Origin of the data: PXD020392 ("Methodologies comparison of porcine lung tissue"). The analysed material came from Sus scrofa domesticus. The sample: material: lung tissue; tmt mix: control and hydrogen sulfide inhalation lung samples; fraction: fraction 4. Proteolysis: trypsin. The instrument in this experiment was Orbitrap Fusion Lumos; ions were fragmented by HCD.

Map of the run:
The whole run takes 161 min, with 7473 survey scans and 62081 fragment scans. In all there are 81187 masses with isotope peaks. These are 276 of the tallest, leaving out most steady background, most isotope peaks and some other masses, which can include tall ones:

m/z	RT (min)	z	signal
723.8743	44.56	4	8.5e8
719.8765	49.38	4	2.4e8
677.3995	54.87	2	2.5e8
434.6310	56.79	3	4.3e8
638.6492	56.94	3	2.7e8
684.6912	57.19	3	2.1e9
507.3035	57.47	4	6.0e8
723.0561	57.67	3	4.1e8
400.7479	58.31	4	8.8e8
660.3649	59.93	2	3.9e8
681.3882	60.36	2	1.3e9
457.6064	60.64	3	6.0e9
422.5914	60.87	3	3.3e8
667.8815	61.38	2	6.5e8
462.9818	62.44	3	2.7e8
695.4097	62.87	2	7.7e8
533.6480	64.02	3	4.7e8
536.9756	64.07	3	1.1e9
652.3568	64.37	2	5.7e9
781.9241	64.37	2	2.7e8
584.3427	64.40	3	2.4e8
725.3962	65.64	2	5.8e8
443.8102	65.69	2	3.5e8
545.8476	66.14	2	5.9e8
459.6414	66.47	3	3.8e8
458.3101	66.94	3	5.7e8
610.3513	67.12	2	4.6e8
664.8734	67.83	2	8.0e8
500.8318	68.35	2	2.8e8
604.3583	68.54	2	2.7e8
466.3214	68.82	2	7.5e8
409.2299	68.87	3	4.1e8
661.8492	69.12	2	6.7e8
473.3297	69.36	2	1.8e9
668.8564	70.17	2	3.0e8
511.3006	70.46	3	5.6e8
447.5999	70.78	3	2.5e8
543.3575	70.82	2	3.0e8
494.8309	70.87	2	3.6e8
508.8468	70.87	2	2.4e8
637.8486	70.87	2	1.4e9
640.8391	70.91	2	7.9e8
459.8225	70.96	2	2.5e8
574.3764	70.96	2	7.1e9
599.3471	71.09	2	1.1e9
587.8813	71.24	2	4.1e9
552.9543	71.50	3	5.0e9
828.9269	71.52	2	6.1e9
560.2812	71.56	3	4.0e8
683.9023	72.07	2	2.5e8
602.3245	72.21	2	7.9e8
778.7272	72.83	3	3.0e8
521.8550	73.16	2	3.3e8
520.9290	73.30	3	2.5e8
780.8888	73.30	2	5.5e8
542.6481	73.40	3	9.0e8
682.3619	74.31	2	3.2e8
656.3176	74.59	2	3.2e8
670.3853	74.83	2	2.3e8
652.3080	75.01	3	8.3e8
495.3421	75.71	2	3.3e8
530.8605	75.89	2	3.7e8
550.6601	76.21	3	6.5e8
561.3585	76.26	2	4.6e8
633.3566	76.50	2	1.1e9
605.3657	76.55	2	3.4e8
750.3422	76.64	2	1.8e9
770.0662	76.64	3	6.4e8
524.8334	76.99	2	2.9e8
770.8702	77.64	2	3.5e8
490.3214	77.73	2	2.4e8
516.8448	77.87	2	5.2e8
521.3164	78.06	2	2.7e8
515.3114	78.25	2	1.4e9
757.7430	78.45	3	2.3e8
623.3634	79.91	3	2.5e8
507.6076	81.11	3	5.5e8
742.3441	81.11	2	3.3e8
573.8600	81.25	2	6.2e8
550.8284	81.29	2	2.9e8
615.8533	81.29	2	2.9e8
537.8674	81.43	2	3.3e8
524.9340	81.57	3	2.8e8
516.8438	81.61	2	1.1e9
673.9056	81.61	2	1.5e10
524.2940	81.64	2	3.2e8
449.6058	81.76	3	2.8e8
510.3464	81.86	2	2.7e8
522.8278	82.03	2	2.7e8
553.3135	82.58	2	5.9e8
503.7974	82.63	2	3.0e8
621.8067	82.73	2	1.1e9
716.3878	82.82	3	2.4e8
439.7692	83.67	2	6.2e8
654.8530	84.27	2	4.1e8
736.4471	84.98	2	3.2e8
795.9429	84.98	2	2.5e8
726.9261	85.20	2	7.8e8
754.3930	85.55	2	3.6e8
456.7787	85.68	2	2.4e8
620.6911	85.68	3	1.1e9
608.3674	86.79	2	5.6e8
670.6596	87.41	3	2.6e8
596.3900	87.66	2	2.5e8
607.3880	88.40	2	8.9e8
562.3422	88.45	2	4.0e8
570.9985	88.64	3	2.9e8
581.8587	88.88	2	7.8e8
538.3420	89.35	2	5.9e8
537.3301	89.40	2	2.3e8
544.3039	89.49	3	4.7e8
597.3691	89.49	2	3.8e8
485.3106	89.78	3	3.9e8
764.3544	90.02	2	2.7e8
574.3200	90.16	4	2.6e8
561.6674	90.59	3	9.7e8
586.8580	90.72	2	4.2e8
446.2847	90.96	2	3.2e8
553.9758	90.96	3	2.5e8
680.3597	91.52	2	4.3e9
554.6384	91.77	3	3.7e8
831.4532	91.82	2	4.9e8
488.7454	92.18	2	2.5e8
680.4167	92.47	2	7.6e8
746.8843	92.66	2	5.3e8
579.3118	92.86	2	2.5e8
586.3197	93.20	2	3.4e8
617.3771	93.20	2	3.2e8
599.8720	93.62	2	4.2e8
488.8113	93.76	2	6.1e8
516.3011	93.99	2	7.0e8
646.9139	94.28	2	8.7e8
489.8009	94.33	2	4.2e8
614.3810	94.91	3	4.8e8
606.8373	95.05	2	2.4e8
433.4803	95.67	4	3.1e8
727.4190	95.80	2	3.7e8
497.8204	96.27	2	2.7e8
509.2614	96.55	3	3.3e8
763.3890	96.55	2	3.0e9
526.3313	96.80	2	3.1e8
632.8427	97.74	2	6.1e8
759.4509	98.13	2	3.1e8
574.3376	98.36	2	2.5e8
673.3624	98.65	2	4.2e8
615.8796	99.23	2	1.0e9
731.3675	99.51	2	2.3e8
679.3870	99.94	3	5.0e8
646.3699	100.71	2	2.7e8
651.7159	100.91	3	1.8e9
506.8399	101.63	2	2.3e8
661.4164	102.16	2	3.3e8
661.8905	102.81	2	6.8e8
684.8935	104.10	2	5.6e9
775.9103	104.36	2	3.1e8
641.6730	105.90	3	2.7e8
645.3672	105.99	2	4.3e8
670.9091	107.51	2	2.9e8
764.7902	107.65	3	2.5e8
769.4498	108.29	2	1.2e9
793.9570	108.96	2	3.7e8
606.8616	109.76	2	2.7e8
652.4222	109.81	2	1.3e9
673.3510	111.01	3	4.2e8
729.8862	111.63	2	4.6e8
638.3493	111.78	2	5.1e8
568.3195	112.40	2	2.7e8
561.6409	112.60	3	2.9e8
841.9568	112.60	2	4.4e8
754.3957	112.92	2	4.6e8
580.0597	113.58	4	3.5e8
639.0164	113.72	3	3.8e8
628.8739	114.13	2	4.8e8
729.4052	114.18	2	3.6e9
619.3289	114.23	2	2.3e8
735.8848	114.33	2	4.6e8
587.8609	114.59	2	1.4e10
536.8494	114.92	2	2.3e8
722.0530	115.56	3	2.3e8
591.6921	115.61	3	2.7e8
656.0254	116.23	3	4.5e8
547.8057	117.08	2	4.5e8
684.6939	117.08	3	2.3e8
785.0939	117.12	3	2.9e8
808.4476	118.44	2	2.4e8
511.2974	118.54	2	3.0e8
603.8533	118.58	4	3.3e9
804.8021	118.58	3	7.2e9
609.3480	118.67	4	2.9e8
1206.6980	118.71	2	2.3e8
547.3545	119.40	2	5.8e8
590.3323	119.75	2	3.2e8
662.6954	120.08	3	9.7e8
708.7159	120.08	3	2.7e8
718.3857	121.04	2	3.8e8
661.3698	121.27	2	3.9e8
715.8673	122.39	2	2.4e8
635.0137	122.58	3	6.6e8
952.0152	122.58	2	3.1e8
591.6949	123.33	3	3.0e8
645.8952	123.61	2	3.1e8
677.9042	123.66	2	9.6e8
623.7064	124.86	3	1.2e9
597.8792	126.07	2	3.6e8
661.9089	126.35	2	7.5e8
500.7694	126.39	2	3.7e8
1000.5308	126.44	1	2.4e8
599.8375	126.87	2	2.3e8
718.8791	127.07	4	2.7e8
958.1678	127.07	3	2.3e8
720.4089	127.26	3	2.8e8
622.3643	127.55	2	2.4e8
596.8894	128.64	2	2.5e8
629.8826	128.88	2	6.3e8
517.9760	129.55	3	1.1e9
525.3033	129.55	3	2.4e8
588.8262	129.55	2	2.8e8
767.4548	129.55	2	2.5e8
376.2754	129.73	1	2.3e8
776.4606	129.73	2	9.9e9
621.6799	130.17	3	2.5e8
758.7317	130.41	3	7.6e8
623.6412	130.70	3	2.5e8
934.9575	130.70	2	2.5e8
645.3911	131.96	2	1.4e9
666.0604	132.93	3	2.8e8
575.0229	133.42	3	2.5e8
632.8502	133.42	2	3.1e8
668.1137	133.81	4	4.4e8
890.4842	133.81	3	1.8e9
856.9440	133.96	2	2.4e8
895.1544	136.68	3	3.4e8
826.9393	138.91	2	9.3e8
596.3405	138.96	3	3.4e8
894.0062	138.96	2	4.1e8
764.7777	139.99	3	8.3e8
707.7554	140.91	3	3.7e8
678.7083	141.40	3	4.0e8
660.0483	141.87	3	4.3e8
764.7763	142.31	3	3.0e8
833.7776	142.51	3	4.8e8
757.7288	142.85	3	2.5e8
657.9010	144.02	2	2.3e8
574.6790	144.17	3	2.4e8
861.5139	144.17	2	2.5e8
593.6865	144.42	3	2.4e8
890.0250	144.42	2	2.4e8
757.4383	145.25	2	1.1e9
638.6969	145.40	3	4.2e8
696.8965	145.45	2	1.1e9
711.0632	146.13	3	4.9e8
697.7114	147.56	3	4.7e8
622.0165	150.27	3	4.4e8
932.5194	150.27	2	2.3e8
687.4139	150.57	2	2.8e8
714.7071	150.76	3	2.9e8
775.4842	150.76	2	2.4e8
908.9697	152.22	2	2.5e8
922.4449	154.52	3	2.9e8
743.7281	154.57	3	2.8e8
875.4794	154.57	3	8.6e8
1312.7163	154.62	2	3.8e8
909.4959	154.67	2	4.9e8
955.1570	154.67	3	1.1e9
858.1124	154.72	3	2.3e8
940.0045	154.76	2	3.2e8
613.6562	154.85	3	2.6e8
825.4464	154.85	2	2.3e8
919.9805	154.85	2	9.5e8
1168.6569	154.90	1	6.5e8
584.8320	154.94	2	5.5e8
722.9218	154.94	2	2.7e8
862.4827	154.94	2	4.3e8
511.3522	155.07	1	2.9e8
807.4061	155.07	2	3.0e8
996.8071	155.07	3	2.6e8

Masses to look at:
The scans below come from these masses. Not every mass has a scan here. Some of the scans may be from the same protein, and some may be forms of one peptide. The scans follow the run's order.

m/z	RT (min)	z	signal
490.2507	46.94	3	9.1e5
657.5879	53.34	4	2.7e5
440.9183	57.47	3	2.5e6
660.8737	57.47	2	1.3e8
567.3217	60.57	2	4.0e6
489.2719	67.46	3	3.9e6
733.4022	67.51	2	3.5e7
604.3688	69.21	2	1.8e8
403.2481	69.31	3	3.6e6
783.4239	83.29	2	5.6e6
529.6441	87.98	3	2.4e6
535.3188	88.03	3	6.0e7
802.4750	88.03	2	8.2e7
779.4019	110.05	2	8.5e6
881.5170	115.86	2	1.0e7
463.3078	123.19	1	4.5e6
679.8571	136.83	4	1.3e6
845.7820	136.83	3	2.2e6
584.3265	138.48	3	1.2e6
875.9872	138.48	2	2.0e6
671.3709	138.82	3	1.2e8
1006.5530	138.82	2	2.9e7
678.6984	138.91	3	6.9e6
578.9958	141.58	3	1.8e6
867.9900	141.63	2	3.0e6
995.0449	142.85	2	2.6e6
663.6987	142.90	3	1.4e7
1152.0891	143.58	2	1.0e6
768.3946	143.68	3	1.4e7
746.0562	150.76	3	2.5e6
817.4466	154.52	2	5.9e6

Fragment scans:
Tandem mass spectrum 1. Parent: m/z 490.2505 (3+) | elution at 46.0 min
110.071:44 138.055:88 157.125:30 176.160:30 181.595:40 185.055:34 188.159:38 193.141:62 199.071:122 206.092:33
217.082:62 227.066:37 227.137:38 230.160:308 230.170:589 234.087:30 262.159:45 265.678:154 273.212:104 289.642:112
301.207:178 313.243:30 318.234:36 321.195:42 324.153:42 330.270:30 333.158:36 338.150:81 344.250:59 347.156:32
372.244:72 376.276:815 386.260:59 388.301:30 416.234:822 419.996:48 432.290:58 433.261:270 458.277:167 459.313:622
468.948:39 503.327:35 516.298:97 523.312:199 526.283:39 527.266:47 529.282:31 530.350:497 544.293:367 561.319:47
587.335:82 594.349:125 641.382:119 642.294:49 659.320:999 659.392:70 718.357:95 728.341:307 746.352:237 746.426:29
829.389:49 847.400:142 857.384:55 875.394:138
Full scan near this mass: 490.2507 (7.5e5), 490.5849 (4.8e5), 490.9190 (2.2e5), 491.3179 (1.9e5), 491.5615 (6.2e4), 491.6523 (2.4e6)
Ion assignments: 376.276 [y1], 523.312 [y2], 262.159 [y2(2+)], 594.349 [y3], 301.207 [b1], 416.234 [b2], 544.293 [b3], 659.320 [b4], 746.352 [b5], 875.394 [b6], 459.313 [y2-64], 230.160 [y2-64(2+)], 530.350 [y3-64], 659.392 [y4-64], 746.426 [y5-64], 526.283 [b3-18], 642.294 [b4-17], 728.341 [b5-18], 857.384 [b6-18], 273.212 [a1], 516.298 [a3], 718.357 [a5], 847.400 [a6], 199.071 [int. SE-18], 217.082 [int. SE], 230.170 [tag ion]
Ranked matches:
1. (+229.16)-ADQDSEAM(+15.99)K(+229.16): 99%
Protein: Talin 1 (TLN1, A0A8D0MJU2)

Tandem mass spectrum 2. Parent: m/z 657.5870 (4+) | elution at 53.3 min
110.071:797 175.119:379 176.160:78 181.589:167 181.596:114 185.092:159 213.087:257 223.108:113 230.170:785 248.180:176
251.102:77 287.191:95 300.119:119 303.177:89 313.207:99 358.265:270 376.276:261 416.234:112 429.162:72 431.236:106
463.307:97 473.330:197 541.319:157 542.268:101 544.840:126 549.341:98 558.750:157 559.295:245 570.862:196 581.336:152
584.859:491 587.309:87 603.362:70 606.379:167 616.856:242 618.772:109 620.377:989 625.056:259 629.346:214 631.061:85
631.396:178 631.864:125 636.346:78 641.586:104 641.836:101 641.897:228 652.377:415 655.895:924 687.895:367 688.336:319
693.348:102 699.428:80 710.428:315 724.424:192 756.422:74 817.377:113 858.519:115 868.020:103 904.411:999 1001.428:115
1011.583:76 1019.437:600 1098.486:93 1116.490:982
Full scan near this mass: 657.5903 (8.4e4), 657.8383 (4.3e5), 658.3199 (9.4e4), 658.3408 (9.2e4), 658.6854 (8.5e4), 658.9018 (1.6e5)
Ion assignments: 175.119 [y1], 303.177 [y2], 431.236 [y3], 559.295 [y4], 688.336 [y5], 817.377 [y6], 904.411 [y7], 1019.437 [y8], 1116.490 [y9], 558.750 [y9(2+)], 581.336 [b7(2+)], 616.856 [b8(2+)], 652.377 [b9(2+)], 687.895 [b10(2+)], 756.422 [b11(2+)], 542.268 [y4-17], 1001.428 [y8-18], 1098.486 [y9-18], 541.319 [b3-64], 587.309 [b3-18], 641.586 [parent-64(4+)], 185.092 [int. PD-28], 213.087 [int. PD], 300.119 [int. PDS], 429.162 [int. PDSE], 110.071 [imm H], 230.170 [tag ion], 641.836 [parent-64(4+) 13C]
Ranked matches:
1. (+229.16)-M(+15.99)VEAAK(+229.16)GAAAHPDSEEQQQR: 99%
Protein: Talin 1 (TLN1, A0A8D0MJU2)

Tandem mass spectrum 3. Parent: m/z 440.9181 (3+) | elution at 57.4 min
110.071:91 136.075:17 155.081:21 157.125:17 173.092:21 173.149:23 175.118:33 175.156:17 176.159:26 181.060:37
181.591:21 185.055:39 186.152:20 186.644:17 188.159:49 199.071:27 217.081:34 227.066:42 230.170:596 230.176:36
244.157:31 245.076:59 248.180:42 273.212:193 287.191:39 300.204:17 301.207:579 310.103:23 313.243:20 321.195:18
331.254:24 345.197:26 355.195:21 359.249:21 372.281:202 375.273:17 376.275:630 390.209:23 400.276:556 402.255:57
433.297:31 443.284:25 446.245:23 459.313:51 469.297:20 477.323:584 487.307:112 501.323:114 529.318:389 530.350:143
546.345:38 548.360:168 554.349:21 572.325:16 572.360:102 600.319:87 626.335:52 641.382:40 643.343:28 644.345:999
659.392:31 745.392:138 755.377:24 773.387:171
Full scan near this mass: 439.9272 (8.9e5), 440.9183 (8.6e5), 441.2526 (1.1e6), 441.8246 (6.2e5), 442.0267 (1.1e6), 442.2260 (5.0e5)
Ion assignments: 376.275 [y1], 477.323 [y2], 548.360 [y3], 301.207 [b1], 400.276 [b2], 529.318 [b3], 644.345 [b4], 773.387 [b5], 359.249 [y1-17], 459.313 [y2-18], 530.350 [y3-18], 659.392 [y4-18], 626.335 [b4-18], 755.377 [b5-18], 273.212 [a1], 372.281 [a2], 501.323 [a3], 745.392 [a5], 155.081 [int. AT-18], 173.092 [int. AT], 217.081 [int. ED-28], 227.066 [int. ED-18], 245.076 [int. ED], 230.170 [tag ion]
Ranked matches:
1. (+229.16)-AVEDEATK(+229.16): 99%
Protein: Talin 1 (TLN1, A0A8D0MJU2)

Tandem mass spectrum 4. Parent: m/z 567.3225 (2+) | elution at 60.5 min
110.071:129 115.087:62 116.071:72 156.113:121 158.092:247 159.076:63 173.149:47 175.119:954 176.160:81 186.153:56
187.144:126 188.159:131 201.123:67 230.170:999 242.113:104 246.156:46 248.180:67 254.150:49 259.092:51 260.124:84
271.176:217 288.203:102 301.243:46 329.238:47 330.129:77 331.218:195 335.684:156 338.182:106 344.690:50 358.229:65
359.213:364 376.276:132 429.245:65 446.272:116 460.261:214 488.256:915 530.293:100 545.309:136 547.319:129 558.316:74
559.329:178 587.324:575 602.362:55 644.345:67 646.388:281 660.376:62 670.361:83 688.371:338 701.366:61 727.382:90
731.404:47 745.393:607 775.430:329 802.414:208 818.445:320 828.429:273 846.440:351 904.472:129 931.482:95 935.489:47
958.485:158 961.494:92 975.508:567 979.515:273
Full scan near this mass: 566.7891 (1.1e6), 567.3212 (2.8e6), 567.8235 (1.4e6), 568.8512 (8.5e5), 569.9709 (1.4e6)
Ion assignments: 175.119 [y1], 288.203 [y2], 446.272 [y4], 547.319 [y5], 646.388 [y6], 775.430 [y7], 359.213 [b1], 488.256 [b2], 587.324 [b3], 688.371 [b4], 745.393 [b5], 846.440 [b6], 158.092 [y1-17], 271.176 [y2-17], 429.245 [y4-17], 530.293 [y5-17], 670.361 [b4-18], 727.382 [b5-18], 828.429 [b6-18], 331.218 [a1], 460.261 [a2], 559.329 [a3], 660.376 [a4], 818.445 [a6], 558.316 [parent-18(2+)], 159.076 [int. TG], 201.123 [int. VT], 242.113 [int. TGT-18], 260.124 [int. TGT], 230.170 [tag ion]
Ranked matches:
1. (+229.16)-EEVTGTLR: 99%
Protein: Talin 1 (TLN1, A0A8D0MJU2)

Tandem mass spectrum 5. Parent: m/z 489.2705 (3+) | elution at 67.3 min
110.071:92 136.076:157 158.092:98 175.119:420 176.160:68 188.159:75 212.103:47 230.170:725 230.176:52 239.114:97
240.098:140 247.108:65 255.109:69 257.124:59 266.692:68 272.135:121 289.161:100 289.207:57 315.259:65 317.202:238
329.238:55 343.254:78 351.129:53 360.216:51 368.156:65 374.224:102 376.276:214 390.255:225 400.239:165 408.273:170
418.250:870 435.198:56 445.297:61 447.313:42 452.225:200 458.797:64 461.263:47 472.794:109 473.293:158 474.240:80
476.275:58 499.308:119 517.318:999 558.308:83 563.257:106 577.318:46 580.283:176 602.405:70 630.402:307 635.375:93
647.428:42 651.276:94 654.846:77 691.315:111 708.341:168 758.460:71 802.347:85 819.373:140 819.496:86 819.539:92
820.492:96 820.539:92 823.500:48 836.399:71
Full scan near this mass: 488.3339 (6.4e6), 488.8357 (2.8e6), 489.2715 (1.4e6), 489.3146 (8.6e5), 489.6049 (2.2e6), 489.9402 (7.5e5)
Ion assignments: 175.119 [y1], 289.161 [y2], 452.225 [y3], 580.283 [y4], 708.341 [y5], 836.399 [y6], 317.202 [b1], 418.250 [b2], 517.318 [b3], 630.402 [b4], 758.460 [b5], 158.092 [y1-17], 272.135 [y2-17], 435.198 [y3-17], 563.257 [y4-17], 691.315 [y5-17], 819.373 [y6-17], 400.239 [b2-18], 499.308 [b3-18], 289.207 [a1], 390.255 [a2], 602.405 [a4], 257.124 [int. QQ], 136.076 [imm Y], 230.170 [tag ion]
Ranked matches:
1. (+229.16)-STVLQQQYNR: 99%
Protein: Talin 1 (TLN1, A0A8D0MJU2)

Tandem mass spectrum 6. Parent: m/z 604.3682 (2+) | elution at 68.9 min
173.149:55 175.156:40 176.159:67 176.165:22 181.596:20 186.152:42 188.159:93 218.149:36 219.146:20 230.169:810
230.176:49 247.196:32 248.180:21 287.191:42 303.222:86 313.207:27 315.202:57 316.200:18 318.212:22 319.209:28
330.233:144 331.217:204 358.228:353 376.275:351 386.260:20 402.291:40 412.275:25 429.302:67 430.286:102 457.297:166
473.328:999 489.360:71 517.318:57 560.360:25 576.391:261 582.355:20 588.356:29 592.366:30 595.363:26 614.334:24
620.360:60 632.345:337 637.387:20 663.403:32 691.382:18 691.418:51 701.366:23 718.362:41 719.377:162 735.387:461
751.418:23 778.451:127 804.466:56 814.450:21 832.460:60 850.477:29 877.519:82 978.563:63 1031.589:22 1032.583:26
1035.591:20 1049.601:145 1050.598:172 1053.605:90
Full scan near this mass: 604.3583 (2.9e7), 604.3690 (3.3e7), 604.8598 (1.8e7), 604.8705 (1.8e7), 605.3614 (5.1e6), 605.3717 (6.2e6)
Ion assignments: 376.275 [y1], 489.360 [y2], 576.391 [y3], 691.418 [y4], 778.451 [y5], 877.519 [y6], 331.217 [b1], 430.286 [b2], 517.318 [b3], 632.345 [b4], 719.377 [b5], 832.460 [b6], 412.275 [b2-18], 614.334 [b4-18], 701.366 [b5-18], 814.450 [b6-18], 303.222 [a1], 402.291 [a2], 691.382 [a5], 804.466 [a6], 595.363 [parent-18(2+)], 230.169 [tag ion]
Ranked matches:
1. (+229.16)-TVSDSIK(+229.16): 99%
Protein: Talin 1 (TLN1, A0A8D0MJU2)

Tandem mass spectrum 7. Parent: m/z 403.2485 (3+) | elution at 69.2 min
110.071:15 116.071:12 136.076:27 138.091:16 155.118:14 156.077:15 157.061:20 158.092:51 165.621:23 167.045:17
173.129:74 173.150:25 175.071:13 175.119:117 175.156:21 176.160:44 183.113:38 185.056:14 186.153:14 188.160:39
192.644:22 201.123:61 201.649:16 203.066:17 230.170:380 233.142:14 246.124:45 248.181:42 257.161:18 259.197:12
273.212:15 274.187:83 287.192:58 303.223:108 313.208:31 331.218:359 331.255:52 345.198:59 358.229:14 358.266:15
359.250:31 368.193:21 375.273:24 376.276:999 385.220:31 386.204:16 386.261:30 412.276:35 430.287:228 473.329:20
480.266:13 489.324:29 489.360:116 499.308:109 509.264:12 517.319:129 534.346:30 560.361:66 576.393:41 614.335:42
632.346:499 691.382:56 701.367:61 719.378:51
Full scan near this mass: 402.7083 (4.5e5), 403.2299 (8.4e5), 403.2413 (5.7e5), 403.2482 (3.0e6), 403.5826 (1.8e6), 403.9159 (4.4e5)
Same neutral mass as scan 6, at another charge and at about the same time. Recurring here: scan 6's b1, b2, b3, b4, b5, y1, y2 and y3.
Ion assignments: 376.276 [y1], 489.360 [y2], 576.393 [y3], 331.218 [b1], 430.287 [b2], 517.319 [b3], 632.346 [b4], 719.378 [b5], 358.266 [y1-18], 359.250 [y1-17], 412.276 [b2-18], 499.308 [b3-18], 614.335 [b4-18], 701.367 [b5-18], 303.223 [a1], 489.324 [a3], 691.382 [a5], 173.129 [int. SI-28], 175.071 [int. SD-28], 183.113 [int. SI-18], 185.056 [int. SD-18], 201.123 [int. SI], 203.066 [int. SD], 230.170 [tag ion]
Ranked matches:
1. (+229.16)-TVSDSIK(+229.16): 99%
Protein: Talin 1 (TLN1, A0A8D0MJU2)

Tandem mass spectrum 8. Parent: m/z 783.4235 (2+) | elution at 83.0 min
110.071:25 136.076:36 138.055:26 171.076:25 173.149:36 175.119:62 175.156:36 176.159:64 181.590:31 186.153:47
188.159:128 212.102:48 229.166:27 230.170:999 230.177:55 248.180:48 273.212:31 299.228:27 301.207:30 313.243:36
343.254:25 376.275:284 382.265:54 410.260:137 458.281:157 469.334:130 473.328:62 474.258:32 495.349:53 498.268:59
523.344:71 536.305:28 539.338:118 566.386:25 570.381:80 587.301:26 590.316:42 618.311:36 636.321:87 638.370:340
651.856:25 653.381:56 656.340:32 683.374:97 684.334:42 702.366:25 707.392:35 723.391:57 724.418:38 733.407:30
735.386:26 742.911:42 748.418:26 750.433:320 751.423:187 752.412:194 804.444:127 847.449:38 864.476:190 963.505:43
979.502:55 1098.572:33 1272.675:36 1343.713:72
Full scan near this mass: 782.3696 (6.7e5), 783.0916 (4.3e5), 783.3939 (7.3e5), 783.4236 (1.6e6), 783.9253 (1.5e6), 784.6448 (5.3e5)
Ion assignments: none made
Ranked matches: none found

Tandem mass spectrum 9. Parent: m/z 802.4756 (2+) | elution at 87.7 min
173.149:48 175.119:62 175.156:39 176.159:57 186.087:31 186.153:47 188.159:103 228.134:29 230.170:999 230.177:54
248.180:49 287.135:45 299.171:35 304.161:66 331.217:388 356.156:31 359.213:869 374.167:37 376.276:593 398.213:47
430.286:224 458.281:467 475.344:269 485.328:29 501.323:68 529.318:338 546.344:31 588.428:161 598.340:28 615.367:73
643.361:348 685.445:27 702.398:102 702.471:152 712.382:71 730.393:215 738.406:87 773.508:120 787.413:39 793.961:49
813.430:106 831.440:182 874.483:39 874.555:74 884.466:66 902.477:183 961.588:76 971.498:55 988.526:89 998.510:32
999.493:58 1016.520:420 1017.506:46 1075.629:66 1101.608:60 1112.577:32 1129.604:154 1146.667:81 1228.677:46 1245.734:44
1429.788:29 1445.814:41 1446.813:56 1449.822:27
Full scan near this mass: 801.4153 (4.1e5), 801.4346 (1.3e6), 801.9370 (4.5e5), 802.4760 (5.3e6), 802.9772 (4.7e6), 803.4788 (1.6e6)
Ion assignments: 376.276 [y1], 475.344 [y2], 588.428 [y3], 702.471 [y4], 773.508 [y5], 874.555 [y6], 961.588 [y7], 1075.629 [y8], 1146.667 [y9], 1245.734 [y10], 359.213 [b1], 458.281 [b2], 529.318 [b3], 643.361 [b4], 730.393 [b5], 831.440 [b6], 902.477 [b7], 1016.520 [b8], 1129.604 [b9], 1228.677 [b10], 685.445 [y4-17], 712.382 [b5-18], 813.430 [b6-18], 884.466 [b7-18], 998.510 [b8-18], 999.493 [b8-17], 1112.577 [b9-17], 331.217 [a1], 430.286 [a2], 501.323 [a3], 615.367 [a4], 702.398 [a5], 874.483 [a7], 988.526 [a8], 1101.608 [a9], 793.961 [parent-17(2+)], 186.087 [int. AN], 228.134 [int. NL], 287.135 [int. TAN], 299.171 [int. ANL], 374.167 [int. ANST], 230.170 [tag ion]
Ranked matches:
1. (+229.16)-EVANSTANLVK(+229.16): 99%
Protein: Talin 1 (TLN1, A0A8D0MJU2)

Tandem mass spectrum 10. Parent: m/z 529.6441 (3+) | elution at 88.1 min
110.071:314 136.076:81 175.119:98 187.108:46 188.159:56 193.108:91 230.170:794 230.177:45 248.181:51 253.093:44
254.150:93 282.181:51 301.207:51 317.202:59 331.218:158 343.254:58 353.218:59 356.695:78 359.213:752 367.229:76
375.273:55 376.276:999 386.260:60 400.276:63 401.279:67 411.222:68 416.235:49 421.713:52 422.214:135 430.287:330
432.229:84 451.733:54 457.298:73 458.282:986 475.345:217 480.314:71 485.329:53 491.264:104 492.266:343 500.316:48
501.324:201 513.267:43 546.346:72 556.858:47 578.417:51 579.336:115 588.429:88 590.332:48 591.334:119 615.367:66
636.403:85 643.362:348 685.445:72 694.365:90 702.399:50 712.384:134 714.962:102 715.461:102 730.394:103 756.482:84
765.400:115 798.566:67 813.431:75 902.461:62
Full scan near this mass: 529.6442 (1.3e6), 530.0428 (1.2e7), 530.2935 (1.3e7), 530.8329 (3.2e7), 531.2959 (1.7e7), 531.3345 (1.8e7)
Compared with scan 9, this peptide measures about 17.03 Da lighter. Shared peaks include that scan's b1, b2, b4, b5, y1, y2 and y3. Shifted by that mass: scan 9's y4 to 685.445, y5 to 756.482.
Ion assignments: 376.276 [y1], 475.345 [y2], 588.429 [y3], 685.445 [y4], 756.482 [y5], 359.213 [b1], 458.282 [b2], 643.362 [b4], 730.394 [b5], 712.384 [b5-18], 813.431 [b6-18], 331.218 [a1], 430.287 [a2], 501.324 [a3], 615.367 [a4], 702.399 [a5], 230.170 [tag ion]
Ranked matches:
1. (+229.16)-EVANSTAN(-17.03)LVK(+229.16): 75%
Protein: Talin 1 (TLN1, A0A8D0MJU2), if the peptide is right

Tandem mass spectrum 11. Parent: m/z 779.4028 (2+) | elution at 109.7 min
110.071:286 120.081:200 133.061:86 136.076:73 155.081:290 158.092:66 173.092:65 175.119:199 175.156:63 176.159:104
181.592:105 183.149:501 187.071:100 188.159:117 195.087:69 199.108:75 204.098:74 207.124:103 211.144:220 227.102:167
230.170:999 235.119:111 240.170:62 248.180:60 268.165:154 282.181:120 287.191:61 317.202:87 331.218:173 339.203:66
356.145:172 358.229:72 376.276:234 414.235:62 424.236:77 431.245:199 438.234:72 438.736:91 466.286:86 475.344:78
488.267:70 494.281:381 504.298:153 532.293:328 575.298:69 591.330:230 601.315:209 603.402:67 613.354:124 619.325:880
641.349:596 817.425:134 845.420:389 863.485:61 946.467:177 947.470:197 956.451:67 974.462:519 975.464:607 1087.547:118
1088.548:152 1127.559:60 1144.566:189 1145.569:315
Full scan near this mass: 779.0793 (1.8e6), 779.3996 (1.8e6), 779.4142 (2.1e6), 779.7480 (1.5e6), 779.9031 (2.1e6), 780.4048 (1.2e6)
Ion assignments: 133.061 [y1], 204.098 [y2], 414.235 [y4], 1127.559 [y11], 317.202 [b1], 431.245 [b2], 532.293 [b3], 619.325 [b4], 845.420 [b6], 974.462 [b7], 1087.547 [b8], 1144.566 [b9], 187.071 [y2-17], 601.315 [b4-18], 956.451 [b7-18], 504.298 [a3], 591.330 [a4], 817.425 [a6], 946.467 [a7], 268.165 [int. LGP], 282.181 [int. PLA], 339.203 [int. GPLA], 356.145 [int. PEE], 230.170 [tag ion], 947.470 [a7 13C], 975.464 [b7 13C], 1088.548 [b8 13C]
Ranked matches:
1. (+229.16)-SNTSPEELGPLAN: 99%
Protein: Talin 1 (TLN1, A0A8D0MJU2)

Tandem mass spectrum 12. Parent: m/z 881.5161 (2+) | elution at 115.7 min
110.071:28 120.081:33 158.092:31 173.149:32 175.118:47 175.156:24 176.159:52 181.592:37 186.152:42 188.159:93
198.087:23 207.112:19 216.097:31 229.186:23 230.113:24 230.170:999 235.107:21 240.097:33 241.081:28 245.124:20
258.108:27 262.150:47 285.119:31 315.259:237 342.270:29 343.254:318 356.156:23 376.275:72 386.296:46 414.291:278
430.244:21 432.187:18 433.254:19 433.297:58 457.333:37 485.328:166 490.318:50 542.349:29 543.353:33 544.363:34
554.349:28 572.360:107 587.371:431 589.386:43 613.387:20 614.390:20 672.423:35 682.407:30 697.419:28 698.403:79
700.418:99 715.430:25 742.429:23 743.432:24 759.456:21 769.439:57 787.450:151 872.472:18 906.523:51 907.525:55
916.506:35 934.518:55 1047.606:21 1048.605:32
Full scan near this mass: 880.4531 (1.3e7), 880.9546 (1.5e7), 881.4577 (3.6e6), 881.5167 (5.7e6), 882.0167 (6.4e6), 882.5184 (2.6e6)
Ion assignments: 376.275 [y1], 433.297 [y2], 490.318 [y3], 587.371 [y4], 715.430 [y5], 343.254 [b1], 414.291 [b2], 485.328 [b3], 572.360 [b4], 700.418 [b5], 787.450 [b6], 934.518 [b7], 1047.606 [b8], 698.403 [y5-17], 554.349 [b4-18], 682.407 [b5-18], 769.439 [b6-18], 916.506 [b7-18], 315.259 [a1], 386.296 [a2], 457.333 [a3], 544.363 [a4], 672.423 [a5], 759.456 [a6], 906.523 [a7], 198.087 [int. SQ-18], 207.112 [int. SF-28], 216.097 [int. SQ], 230.113 [int. AAS], 235.107 [int. SF], 120.081 [imm F], 230.170 [tag ion], 907.525 [a7 13C]
Ranked matches:
1. (+229.16)-IAASQSFLQPGGK(+229.16): 99%
Protein: Talin 1 (TLN1, A0A8D0MJU2)

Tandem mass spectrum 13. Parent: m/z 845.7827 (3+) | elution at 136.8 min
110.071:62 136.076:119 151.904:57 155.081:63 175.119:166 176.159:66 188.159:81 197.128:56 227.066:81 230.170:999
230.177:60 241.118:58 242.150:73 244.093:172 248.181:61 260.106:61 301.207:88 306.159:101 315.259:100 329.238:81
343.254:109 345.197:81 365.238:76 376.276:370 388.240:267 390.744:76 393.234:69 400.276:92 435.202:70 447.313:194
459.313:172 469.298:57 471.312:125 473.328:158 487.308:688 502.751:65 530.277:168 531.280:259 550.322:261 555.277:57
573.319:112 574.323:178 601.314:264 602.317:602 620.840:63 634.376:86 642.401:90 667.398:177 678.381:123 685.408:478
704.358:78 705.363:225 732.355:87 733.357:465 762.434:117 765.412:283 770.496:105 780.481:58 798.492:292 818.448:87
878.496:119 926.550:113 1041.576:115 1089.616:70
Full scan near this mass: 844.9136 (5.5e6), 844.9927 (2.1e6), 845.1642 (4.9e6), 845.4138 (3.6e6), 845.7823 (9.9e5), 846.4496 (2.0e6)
Ion assignments: 376.276 [y1], 447.313 [y2], 550.322 [y3], 678.381 [y4], 765.412 [y5], 878.496 [y6], 301.207 [b1], 388.240 [b2], 487.308 [b3], 685.408 [b5], 798.492 [b6], 926.550 [b7], 1041.576 [b8], 469.298 [b3-18], 667.398 [b5-18], 780.481 [b6-18], 459.313 [a3], 770.496 [a6], 555.277 [int. PTIQD], 230.170 [tag ion]
Ranked matches:
1. (+229.16)-ASVPTIQDQASAMQLSQCAK(+229.16): 99%
Protein: Talin 1 (TLN1, A0A8D0MJU2)

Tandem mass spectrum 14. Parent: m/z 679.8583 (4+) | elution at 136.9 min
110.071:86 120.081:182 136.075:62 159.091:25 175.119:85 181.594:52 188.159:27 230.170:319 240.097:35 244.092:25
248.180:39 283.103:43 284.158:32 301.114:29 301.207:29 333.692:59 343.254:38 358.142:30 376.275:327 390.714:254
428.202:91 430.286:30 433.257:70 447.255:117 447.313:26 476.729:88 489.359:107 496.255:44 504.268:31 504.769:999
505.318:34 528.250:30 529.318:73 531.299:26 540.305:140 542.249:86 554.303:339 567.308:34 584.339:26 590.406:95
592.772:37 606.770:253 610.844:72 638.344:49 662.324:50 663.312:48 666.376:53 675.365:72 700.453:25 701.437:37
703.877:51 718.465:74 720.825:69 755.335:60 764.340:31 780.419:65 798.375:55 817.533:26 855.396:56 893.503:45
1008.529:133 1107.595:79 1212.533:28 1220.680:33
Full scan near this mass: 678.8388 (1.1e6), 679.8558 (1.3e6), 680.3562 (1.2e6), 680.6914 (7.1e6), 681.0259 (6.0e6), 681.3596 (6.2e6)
Ion assignments: 376.275 [y1], 489.359 [y2], 590.406 [y3], 718.465 [y4], 817.533 [y5], 301.207 [b1], 567.308 [b3], 284.158 [b3(2+)], 638.344 [b4], 798.375 [b5], 855.396 [b6], 428.202 [b6(2+)], 476.729 [b7(2+)], 542.249 [b8(2+)], 1212.533 [b9], 606.770 [b9(2+)], 663.312 [b10(2+)], 720.825 [b11(2+)], 764.340 [b12(2+)], 700.453 [y4-18], 701.437 [y4-17], 755.335 [b12-18(2+)], 358.142 [int. PME], 110.071 [imm H], 230.170 [tag ion]
Ranked matches:
1. (+229.16)-AHEAC(+57.02)GPMEIDSALSTVQTLK(+229.16): 99%
Protein: a variant or close relative of Talin 1 (TLN1, A0A8D0MJU2)

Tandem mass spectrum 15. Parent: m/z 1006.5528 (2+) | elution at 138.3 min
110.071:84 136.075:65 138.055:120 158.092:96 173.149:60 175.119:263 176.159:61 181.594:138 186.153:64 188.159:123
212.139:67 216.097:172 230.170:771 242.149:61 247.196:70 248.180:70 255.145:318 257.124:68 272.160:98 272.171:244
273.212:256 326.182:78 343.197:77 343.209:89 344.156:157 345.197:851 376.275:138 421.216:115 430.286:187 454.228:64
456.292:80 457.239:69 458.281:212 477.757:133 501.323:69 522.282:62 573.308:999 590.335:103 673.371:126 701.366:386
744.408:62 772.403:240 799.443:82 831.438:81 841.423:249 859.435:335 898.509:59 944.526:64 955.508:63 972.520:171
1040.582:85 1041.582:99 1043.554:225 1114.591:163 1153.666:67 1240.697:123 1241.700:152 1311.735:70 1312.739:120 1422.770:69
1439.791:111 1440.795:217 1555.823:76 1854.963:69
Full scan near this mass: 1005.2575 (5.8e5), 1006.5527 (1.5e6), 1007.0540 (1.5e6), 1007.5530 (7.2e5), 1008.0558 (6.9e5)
Ion assignments: 175.119 [y1], 272.171 [y2], 343.209 [y3], 456.292 [y4], 799.443 [y7], 898.509 [y8], 1040.582 [y10], 1153.666 [y11], 1240.697 [y12], 1311.735 [y13], 1439.791 [y14], 345.197 [b1], 458.281 [b2], 573.308 [b3], 701.366 [b4], 772.403 [b5], 859.435 [b6], 972.520 [b7], 1043.554 [b8], 1114.591 [b9], 158.092 [y1-17], 255.145 [y2-17], 326.182 [y3-17], 1422.770 [y14-17], 841.423 [b6-18], 430.286 [a2], 673.371 [a4], 744.408 [a5], 831.438 [a6], 944.526 [a7], 216.097 [int. SQ], 242.149 [int. QL], 257.124 [int. QQ], 272.160 [int. ASL], 343.197 [int. ASLA], 344.156 [int. SQQ], 457.239 [int. SQQL], 230.170 [tag ion], 1041.582 [y10 13C], 1241.700 [y12 13C]
Ranked matches:
1. (+229.16)-DLDQASLAAVSQQLAPR: 99%
Protein: Talin 1 (TLN1, A0A8D0MJU2)

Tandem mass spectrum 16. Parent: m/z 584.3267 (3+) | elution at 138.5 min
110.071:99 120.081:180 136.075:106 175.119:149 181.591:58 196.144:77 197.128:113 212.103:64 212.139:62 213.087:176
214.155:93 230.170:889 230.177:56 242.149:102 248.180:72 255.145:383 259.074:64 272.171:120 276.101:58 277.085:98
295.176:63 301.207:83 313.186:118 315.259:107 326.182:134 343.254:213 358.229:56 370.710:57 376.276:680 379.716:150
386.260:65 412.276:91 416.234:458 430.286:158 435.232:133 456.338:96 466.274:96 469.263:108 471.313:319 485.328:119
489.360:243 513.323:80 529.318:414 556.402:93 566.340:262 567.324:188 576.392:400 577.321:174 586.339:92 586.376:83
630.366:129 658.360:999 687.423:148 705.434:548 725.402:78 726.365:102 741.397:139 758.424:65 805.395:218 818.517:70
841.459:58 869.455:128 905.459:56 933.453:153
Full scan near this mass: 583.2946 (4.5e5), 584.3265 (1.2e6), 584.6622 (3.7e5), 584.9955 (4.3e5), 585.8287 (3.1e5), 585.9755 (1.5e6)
Ion assignments: 376.276 [y1], 489.360 [y2], 576.392 [y3], 705.434 [y4], 818.517 [y5], 301.207 [b1], 416.234 [b2], 529.318 [b3], 658.360 [b4], 805.395 [b5], 933.453 [b6], 687.423 [y4-18], 741.397 [b5-64], 869.455 [b6-64], 630.366 [a4], 905.459 [a6], 230.170 [tag ion]
Ranked matches:
1. (+229.16)-ADLEM(+15.99)QIESLK(+229.16): 99%
Protein: Keratin, type I cytoskeletal 17 (A0A8D1JA76) (or a close relative)

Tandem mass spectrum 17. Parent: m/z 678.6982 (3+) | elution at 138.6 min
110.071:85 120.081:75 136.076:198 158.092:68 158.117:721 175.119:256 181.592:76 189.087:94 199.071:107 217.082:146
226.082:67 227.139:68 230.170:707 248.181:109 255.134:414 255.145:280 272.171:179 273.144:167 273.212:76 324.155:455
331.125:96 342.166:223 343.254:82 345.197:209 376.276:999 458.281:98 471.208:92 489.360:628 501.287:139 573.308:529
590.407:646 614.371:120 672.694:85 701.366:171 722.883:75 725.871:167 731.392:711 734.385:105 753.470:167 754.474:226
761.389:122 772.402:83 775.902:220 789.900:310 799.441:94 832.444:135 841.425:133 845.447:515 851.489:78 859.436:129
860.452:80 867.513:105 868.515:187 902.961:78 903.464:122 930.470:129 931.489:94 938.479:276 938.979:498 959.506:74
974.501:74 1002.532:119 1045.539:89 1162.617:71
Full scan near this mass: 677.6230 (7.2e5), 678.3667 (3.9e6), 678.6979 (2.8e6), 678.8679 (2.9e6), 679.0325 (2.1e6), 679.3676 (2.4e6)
Ion assignments: none made
Ranked matches: unidentified

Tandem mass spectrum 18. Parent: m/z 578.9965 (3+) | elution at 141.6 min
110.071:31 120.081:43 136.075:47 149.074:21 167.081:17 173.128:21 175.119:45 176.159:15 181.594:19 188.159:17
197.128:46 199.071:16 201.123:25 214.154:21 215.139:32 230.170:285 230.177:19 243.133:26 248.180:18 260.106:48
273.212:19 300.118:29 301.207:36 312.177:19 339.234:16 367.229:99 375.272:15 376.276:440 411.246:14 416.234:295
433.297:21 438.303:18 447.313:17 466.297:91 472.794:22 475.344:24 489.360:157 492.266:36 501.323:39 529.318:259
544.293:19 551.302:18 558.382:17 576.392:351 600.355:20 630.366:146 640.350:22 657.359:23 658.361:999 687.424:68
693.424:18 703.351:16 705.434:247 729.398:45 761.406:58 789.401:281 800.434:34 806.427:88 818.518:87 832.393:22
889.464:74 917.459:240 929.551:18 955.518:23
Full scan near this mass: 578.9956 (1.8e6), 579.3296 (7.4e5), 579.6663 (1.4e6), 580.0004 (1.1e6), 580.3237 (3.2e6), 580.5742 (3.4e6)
Against scan 16, the neutral mass is about 15.99 Da lighter. The peaks in common include scan 16's b2, b3, b4, y1, y2, y3, y4 and y5. Moved by the same mass: that scan's b5 to 789.401, b6 to 917.459.
Ion assignments: 376.276 [y1], 489.360 [y2], 576.392 [y3], 705.434 [y4], 818.518 [y5], 301.207 [b1], 416.234 [b2], 529.318 [b3], 658.361 [b4], 789.401 [b5], 917.459 [b6], 558.382 [y3-18], 687.424 [y4-18], 929.551 [y6-17], 640.350 [b4-18], 273.212 [a1], 501.323 [a3], 630.366 [a4], 761.406 [a5], 889.464 [a6], 173.128 [int. SL-28], 201.123 [int. SL], 215.139 [int. LE-28], 243.133 [int. LE], 260.106 [int. MQ], 230.170 [tag ion]
Ranked matches:
1. (+229.16)-ADLEMQIESLK(+229.16): 99%
Protein: Keratin, type I cytoskeletal 17 (A0A8D1JA76) (or a close relative)
Likely co-fragmented peptide: (+229.16)-HVINFDLPSDIEEYVHR, charge 4, m/z 578.80; its peaks: 175.119 [y1], 312.177 [y2], 411.246 [y3], 466.297 [b2], 693.424 [b4], 703.351 [y5], 832.393 [y6], 955.518 [b6]

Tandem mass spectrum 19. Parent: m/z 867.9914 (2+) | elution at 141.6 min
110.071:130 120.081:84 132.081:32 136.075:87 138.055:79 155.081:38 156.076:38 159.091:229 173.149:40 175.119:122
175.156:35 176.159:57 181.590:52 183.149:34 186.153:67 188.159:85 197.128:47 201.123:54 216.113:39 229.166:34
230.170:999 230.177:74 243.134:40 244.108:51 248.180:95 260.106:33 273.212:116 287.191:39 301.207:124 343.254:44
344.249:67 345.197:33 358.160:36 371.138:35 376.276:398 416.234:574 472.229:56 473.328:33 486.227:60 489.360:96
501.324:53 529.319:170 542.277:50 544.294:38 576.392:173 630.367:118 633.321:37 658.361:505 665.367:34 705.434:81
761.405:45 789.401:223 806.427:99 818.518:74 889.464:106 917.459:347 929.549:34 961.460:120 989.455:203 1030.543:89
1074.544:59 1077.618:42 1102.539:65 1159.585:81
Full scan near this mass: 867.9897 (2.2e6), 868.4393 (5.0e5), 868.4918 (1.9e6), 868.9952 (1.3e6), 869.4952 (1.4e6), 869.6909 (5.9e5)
Same neutral mass as scan 18, at another charge and at about the same time. Recurring here: that scan's b4, b5, b6, y1, y2, y3, y4 and y5.
Ion assignments: 376.276 [y1], 489.360 [y2], 576.392 [y3], 705.434 [y4], 818.518 [y5], 1077.618 [y7], 301.207 [b1], 416.234 [b2], 529.319 [b3], 658.361 [b4], 789.401 [b5], 917.459 [b6], 1030.543 [b7], 1159.585 [b8], 929.549 [y6-17], 273.212 [a1], 501.324 [a3], 630.367 [a4], 761.405 [a5], 889.464 [a6], 201.123 [int. SL], 243.134 [int. LE], 260.106 [int. MQ], 358.160 [int. DLE], 230.170 [tag ion]
Ranked matches:
1. (+229.16)-ADLEMQIESLK(+229.16): 99%
Protein: Keratin, type I cytoskeletal 17 (A0A8D1JA76) (or a close relative)

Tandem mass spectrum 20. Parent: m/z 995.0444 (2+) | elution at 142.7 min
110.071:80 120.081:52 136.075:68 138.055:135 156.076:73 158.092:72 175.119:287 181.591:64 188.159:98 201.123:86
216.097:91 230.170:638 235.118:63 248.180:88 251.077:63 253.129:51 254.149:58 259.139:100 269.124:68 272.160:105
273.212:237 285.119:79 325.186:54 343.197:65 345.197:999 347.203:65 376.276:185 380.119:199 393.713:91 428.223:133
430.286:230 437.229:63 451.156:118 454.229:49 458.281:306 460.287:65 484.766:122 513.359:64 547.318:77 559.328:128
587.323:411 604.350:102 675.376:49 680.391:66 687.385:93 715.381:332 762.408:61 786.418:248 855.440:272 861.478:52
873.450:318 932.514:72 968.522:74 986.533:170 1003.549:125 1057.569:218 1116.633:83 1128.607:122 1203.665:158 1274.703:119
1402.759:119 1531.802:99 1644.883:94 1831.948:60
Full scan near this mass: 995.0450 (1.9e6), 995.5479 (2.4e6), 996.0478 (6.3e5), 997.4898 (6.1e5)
Ion assignments: 175.119 [y1], 347.203 [y3], 460.287 [y4], 547.318 [y5], 675.376 [y6], 762.408 [y7], 861.478 [y8], 932.514 [y9], 1003.549 [y10], 1116.633 [y11], 1203.665 [y12], 1274.703 [y13], 1402.759 [y14], 1531.802 [y15], 1644.883 [y16], 345.197 [b1], 458.281 [b2], 587.323 [b3], 715.381 [b4], 786.418 [b5], 873.450 [b6], 986.533 [b7], 1057.569 [b8], 1128.607 [b9], 158.092 [y1-17], 259.139 [y2-17], 855.440 [b6-18], 968.522 [b7-18], 430.286 [a2], 559.328 [a3], 687.385 [a4], 201.123 [int. SL], 216.097 [int. SQ], 254.149 [int. ASL-18], 272.160 [int. ASL], 343.197 [int. ASLA], 230.170 [tag ion]
Ranked matches:
1. (+229.16)-DIEQASLAAVSQSLATR: 99%
Protein: a variant or close relative of Talin 1 (TLN1, A0A8D0MJU2)

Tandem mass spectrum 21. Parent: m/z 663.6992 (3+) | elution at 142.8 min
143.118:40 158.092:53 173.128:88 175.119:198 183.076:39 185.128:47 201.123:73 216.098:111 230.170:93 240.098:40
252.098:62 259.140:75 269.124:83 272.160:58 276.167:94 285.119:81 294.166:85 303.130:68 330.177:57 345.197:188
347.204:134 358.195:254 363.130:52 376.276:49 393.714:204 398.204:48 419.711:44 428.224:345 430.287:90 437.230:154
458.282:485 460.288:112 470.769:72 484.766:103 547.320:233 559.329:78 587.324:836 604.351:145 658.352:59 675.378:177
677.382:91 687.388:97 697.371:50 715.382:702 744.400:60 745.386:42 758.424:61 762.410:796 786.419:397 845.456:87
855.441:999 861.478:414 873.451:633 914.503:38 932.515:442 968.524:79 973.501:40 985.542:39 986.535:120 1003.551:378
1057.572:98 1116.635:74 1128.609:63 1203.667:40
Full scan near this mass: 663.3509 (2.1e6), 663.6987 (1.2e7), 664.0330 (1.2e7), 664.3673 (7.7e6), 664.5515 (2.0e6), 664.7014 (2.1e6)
The same neutral mass as scan 20, in a different charge state and at about the same time. Recurring here: that scan's y5, y6, y7, y8, y9, y10, y11 and y12.
Ion assignments: 175.119 [y1], 276.167 [y2], 347.204 [y3], 460.288 [y4], 547.320 [y5], 675.378 [y6], 762.410 [y7], 861.478 [y8], 932.515 [y9], 1003.551 [y10], 1116.635 [y11], 1203.667 [y12], 345.197 [b1], 458.282 [b2], 587.324 [b3], 715.382 [b4], 786.419 [b5], 873.451 [b6], 986.535 [b7], 1057.572 [b8], 1128.609 [b9], 158.092 [y1-17], 259.140 [y2-17], 330.177 [y3-17], 658.352 [y6-17], 744.400 [y7-18], 745.386 [y7-17], 914.503 [y9-18], 985.542 [y10-18], 697.371 [b4-18], 855.441 [b6-18], 968.524 [b7-18], 430.287 [a2], 559.329 [a3], 687.388 [a4], 758.424 [a5], 845.456 [a6], 173.128 [int. SL-28], 185.128 [int. LA], 201.123 [int. SL], 216.098 [int. SQ], 272.160 [int. ASL], 285.119 [int. SQS-18], 303.130 [int. SQS], 230.170 [tag ion]
Ranked matches:
1. (+229.16)-DIEQASLAAVSQSLATR: 99%
Protein: a variant or close relative of Talin 1 (TLN1, A0A8D0MJU2)

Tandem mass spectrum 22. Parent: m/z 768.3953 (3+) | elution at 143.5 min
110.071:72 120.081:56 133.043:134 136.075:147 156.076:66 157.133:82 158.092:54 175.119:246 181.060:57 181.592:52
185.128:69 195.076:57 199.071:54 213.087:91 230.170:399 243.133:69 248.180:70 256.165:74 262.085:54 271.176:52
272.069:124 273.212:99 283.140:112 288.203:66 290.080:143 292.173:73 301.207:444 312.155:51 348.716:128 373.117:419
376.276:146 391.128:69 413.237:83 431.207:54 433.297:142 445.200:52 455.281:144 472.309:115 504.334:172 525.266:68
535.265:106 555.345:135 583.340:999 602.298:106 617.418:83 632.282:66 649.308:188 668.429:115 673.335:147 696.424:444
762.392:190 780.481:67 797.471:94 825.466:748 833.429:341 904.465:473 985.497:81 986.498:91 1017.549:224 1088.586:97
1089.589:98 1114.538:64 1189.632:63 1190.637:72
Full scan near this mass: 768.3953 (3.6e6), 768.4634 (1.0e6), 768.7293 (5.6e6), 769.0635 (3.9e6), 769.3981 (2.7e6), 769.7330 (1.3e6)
Ion assignments: 175.119 [y1], 288.203 [y2], 535.265 [y4], 649.308 [y5], 762.392 [y6], 833.429 [y7], 904.465 [y8], 1017.549 [y9], 1088.586 [y10], 1189.632 [y11], 301.207 [b1], 455.281 [b3], 583.340 [b4], 696.424 [b5], 825.466 [b6], 985.497 [b7], 1114.538 [b8], 158.092 [y1-17], 271.176 [y2-17], 431.207 [y3-17], 632.282 [y5-17], 273.212 [a1], 555.345 [a4], 668.429 [a5], 797.471 [a6], 157.133 [int. AI-28], 185.128 [int. AI], 243.133 [int. LE], 256.165 [int. AIA], 262.085 [int. EC(+57.02)-28], 272.069 [int. EC(+57.02)-18], 283.140 [int. PGQ], 290.080 [int. EC(+57.02)], 373.117 [int. C(+57.02)ET-18], 391.128 [int. C(+57.02)ET], 525.266 [int. PGQLE], 133.043 [imm C(cam)], 230.170 [tag ion], 986.498 [b7 13C], 1089.589 [y10 13C], 1190.637 [y11 13C]
Ranked matches:
1. (+229.16)-APGQLEC(+57.02)ETAIAALNSC(+57.02)LR: 99%
Protein: Talin 1 (TLN1, A0A8D0MJU2)
Likely co-fragmented peptide: (+229.16)-GEADAM(+15.99)SLDGGYIYIAGK(+229.16), charge 3, m/z 769.06; its peaks: 376.276 [y1], 433.297 [y2], 504.334 [y3], 602.298 [b4], 617.418 [y4], 673.335 [b5], 780.481 [y5]

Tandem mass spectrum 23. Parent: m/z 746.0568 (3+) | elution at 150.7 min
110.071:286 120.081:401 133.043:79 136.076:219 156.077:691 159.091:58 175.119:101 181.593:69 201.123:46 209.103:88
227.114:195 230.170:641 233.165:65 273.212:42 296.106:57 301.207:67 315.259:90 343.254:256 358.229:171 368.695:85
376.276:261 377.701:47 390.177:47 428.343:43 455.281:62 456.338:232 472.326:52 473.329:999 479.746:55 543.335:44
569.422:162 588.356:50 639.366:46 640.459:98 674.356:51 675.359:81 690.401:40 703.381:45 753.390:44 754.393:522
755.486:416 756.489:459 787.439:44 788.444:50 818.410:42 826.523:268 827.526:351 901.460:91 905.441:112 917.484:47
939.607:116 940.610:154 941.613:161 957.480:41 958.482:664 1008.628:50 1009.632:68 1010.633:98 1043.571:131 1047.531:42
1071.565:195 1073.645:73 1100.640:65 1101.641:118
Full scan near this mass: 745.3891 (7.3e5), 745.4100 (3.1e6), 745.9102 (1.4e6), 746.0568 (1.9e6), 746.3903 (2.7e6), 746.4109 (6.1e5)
Ion assignments: 376.276 [y1], 473.329 [y2], 588.356 [y3], 703.381 [y4], 818.410 [y5], 905.441 [y6], 301.207 [b1], 358.229 [b2], 455.281 [b3], 639.366 [b5], 754.393 [b6], 901.460 [b7], 958.482 [b8], 1071.565 [b9], 273.212 [a1], 1043.571 [a9], 120.081 [imm F], 230.170 [tag ion]
Ranked matches:
1. (+229.16)-AGPPSDFGLFLSDDDPK(+229.16): 99%
Protein: Talin 1 (TLN1, A0A8D0MJU2)

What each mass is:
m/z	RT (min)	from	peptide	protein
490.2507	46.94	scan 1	(+229.16)-ADQDSEAM(+15.99)K(+229.16)	TLN1
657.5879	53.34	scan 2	(+229.16)-M(+15.99)VEAAK(+229.16)GAAAHPDSEEQQQR	TLN1
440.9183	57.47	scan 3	(+229.16)-AVEDEATK(+229.16)	TLN1
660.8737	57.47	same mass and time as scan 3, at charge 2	(+229.16)-AVEDEATK(+229.16)	TLN1
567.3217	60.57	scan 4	(+229.16)-EEVTGTLR	TLN1
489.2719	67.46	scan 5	(+229.16)-STVLQQQYNR	TLN1
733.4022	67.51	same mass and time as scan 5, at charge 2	(+229.16)-STVLQQQYNR	TLN1
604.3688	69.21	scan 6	(+229.16)-TVSDSIK(+229.16)	TLN1
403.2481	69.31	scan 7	(+229.16)-TVSDSIK(+229.16)	TLN1
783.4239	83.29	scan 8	unknown	-
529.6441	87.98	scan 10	(+229.16)-EVANSTAN(-17.03)LVK(+229.16) (uncertain)	TLN1, if the peptide is right
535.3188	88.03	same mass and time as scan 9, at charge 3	(+229.16)-EVANSTANLVK(+229.16)	TLN1
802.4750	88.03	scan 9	(+229.16)-EVANSTANLVK(+229.16)	TLN1
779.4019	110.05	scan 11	(+229.16)-SNTSPEELGPLAN	TLN1
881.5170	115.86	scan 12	(+229.16)-IAASQSFLQPGGK(+229.16)	TLN1
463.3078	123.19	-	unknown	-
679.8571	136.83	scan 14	(+229.16)-AHEAC(+57.02)GPMEIDSALSTVQTLK(+229.16)	a variant or close relative of TLN1
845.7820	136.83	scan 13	(+229.16)-ASVPTIQDQASAMQLSQCAK(+229.16)	TLN1
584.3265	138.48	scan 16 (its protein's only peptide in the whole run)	(+229.16)-ADLEM(+15.99)QIESLK(+229.16)	Keratin, type I cytoskeletal 17 (A0A8D1JA76) (or a close relative) (rests on one peptide)
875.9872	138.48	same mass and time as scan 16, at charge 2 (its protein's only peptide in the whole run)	(+229.16)-ADLEM(+15.99)QIESLK(+229.16)	Keratin, type I cytoskeletal 17 (A0A8D1JA76) (or a close relative) (rests on one peptide)
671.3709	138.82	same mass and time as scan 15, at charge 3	(+229.16)-DLDQASLAAVSQQLAPR	TLN1
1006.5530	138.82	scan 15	(+229.16)-DLDQASLAAVSQQLAPR	TLN1
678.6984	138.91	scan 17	unknown	-
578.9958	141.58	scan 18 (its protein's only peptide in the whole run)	(+229.16)-ADLEMQIESLK(+229.16)	Keratin, type I cytoskeletal 17 (A0A8D1JA76) (or a close relative) (rests on one peptide)
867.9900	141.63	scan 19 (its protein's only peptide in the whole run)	(+229.16)-ADLEMQIESLK(+229.16)	Keratin, type I cytoskeletal 17 (A0A8D1JA76) (or a close relative) (rests on one peptide)
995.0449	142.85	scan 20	(+229.16)-DIEQASLAAVSQSLATR	a variant or close relative of TLN1
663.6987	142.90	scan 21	(+229.16)-DIEQASLAAVSQSLATR	a variant or close relative of TLN1
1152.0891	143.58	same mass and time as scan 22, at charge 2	(+229.16)-APGQLEC(+57.02)ETAIAALNSC(+57.02)LR	TLN1
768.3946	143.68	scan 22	(+229.16)-APGQLEC(+57.02)ETAIAALNSC(+57.02)LR	TLN1
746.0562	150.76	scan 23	(+229.16)-AGPPSDFGLFLSDDDPK(+229.16)	TLN1
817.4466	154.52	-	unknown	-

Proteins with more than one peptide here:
- Scans 1, 2, 3, 4, 5, 6, 7, 9, 11, 12, 13, 14, 15, 20, 21, 22 and 23: 15 peptides of Talin 1 (TLN1, A0A8D0MJU2) or of its close relatives. Scan 10 may belong here too.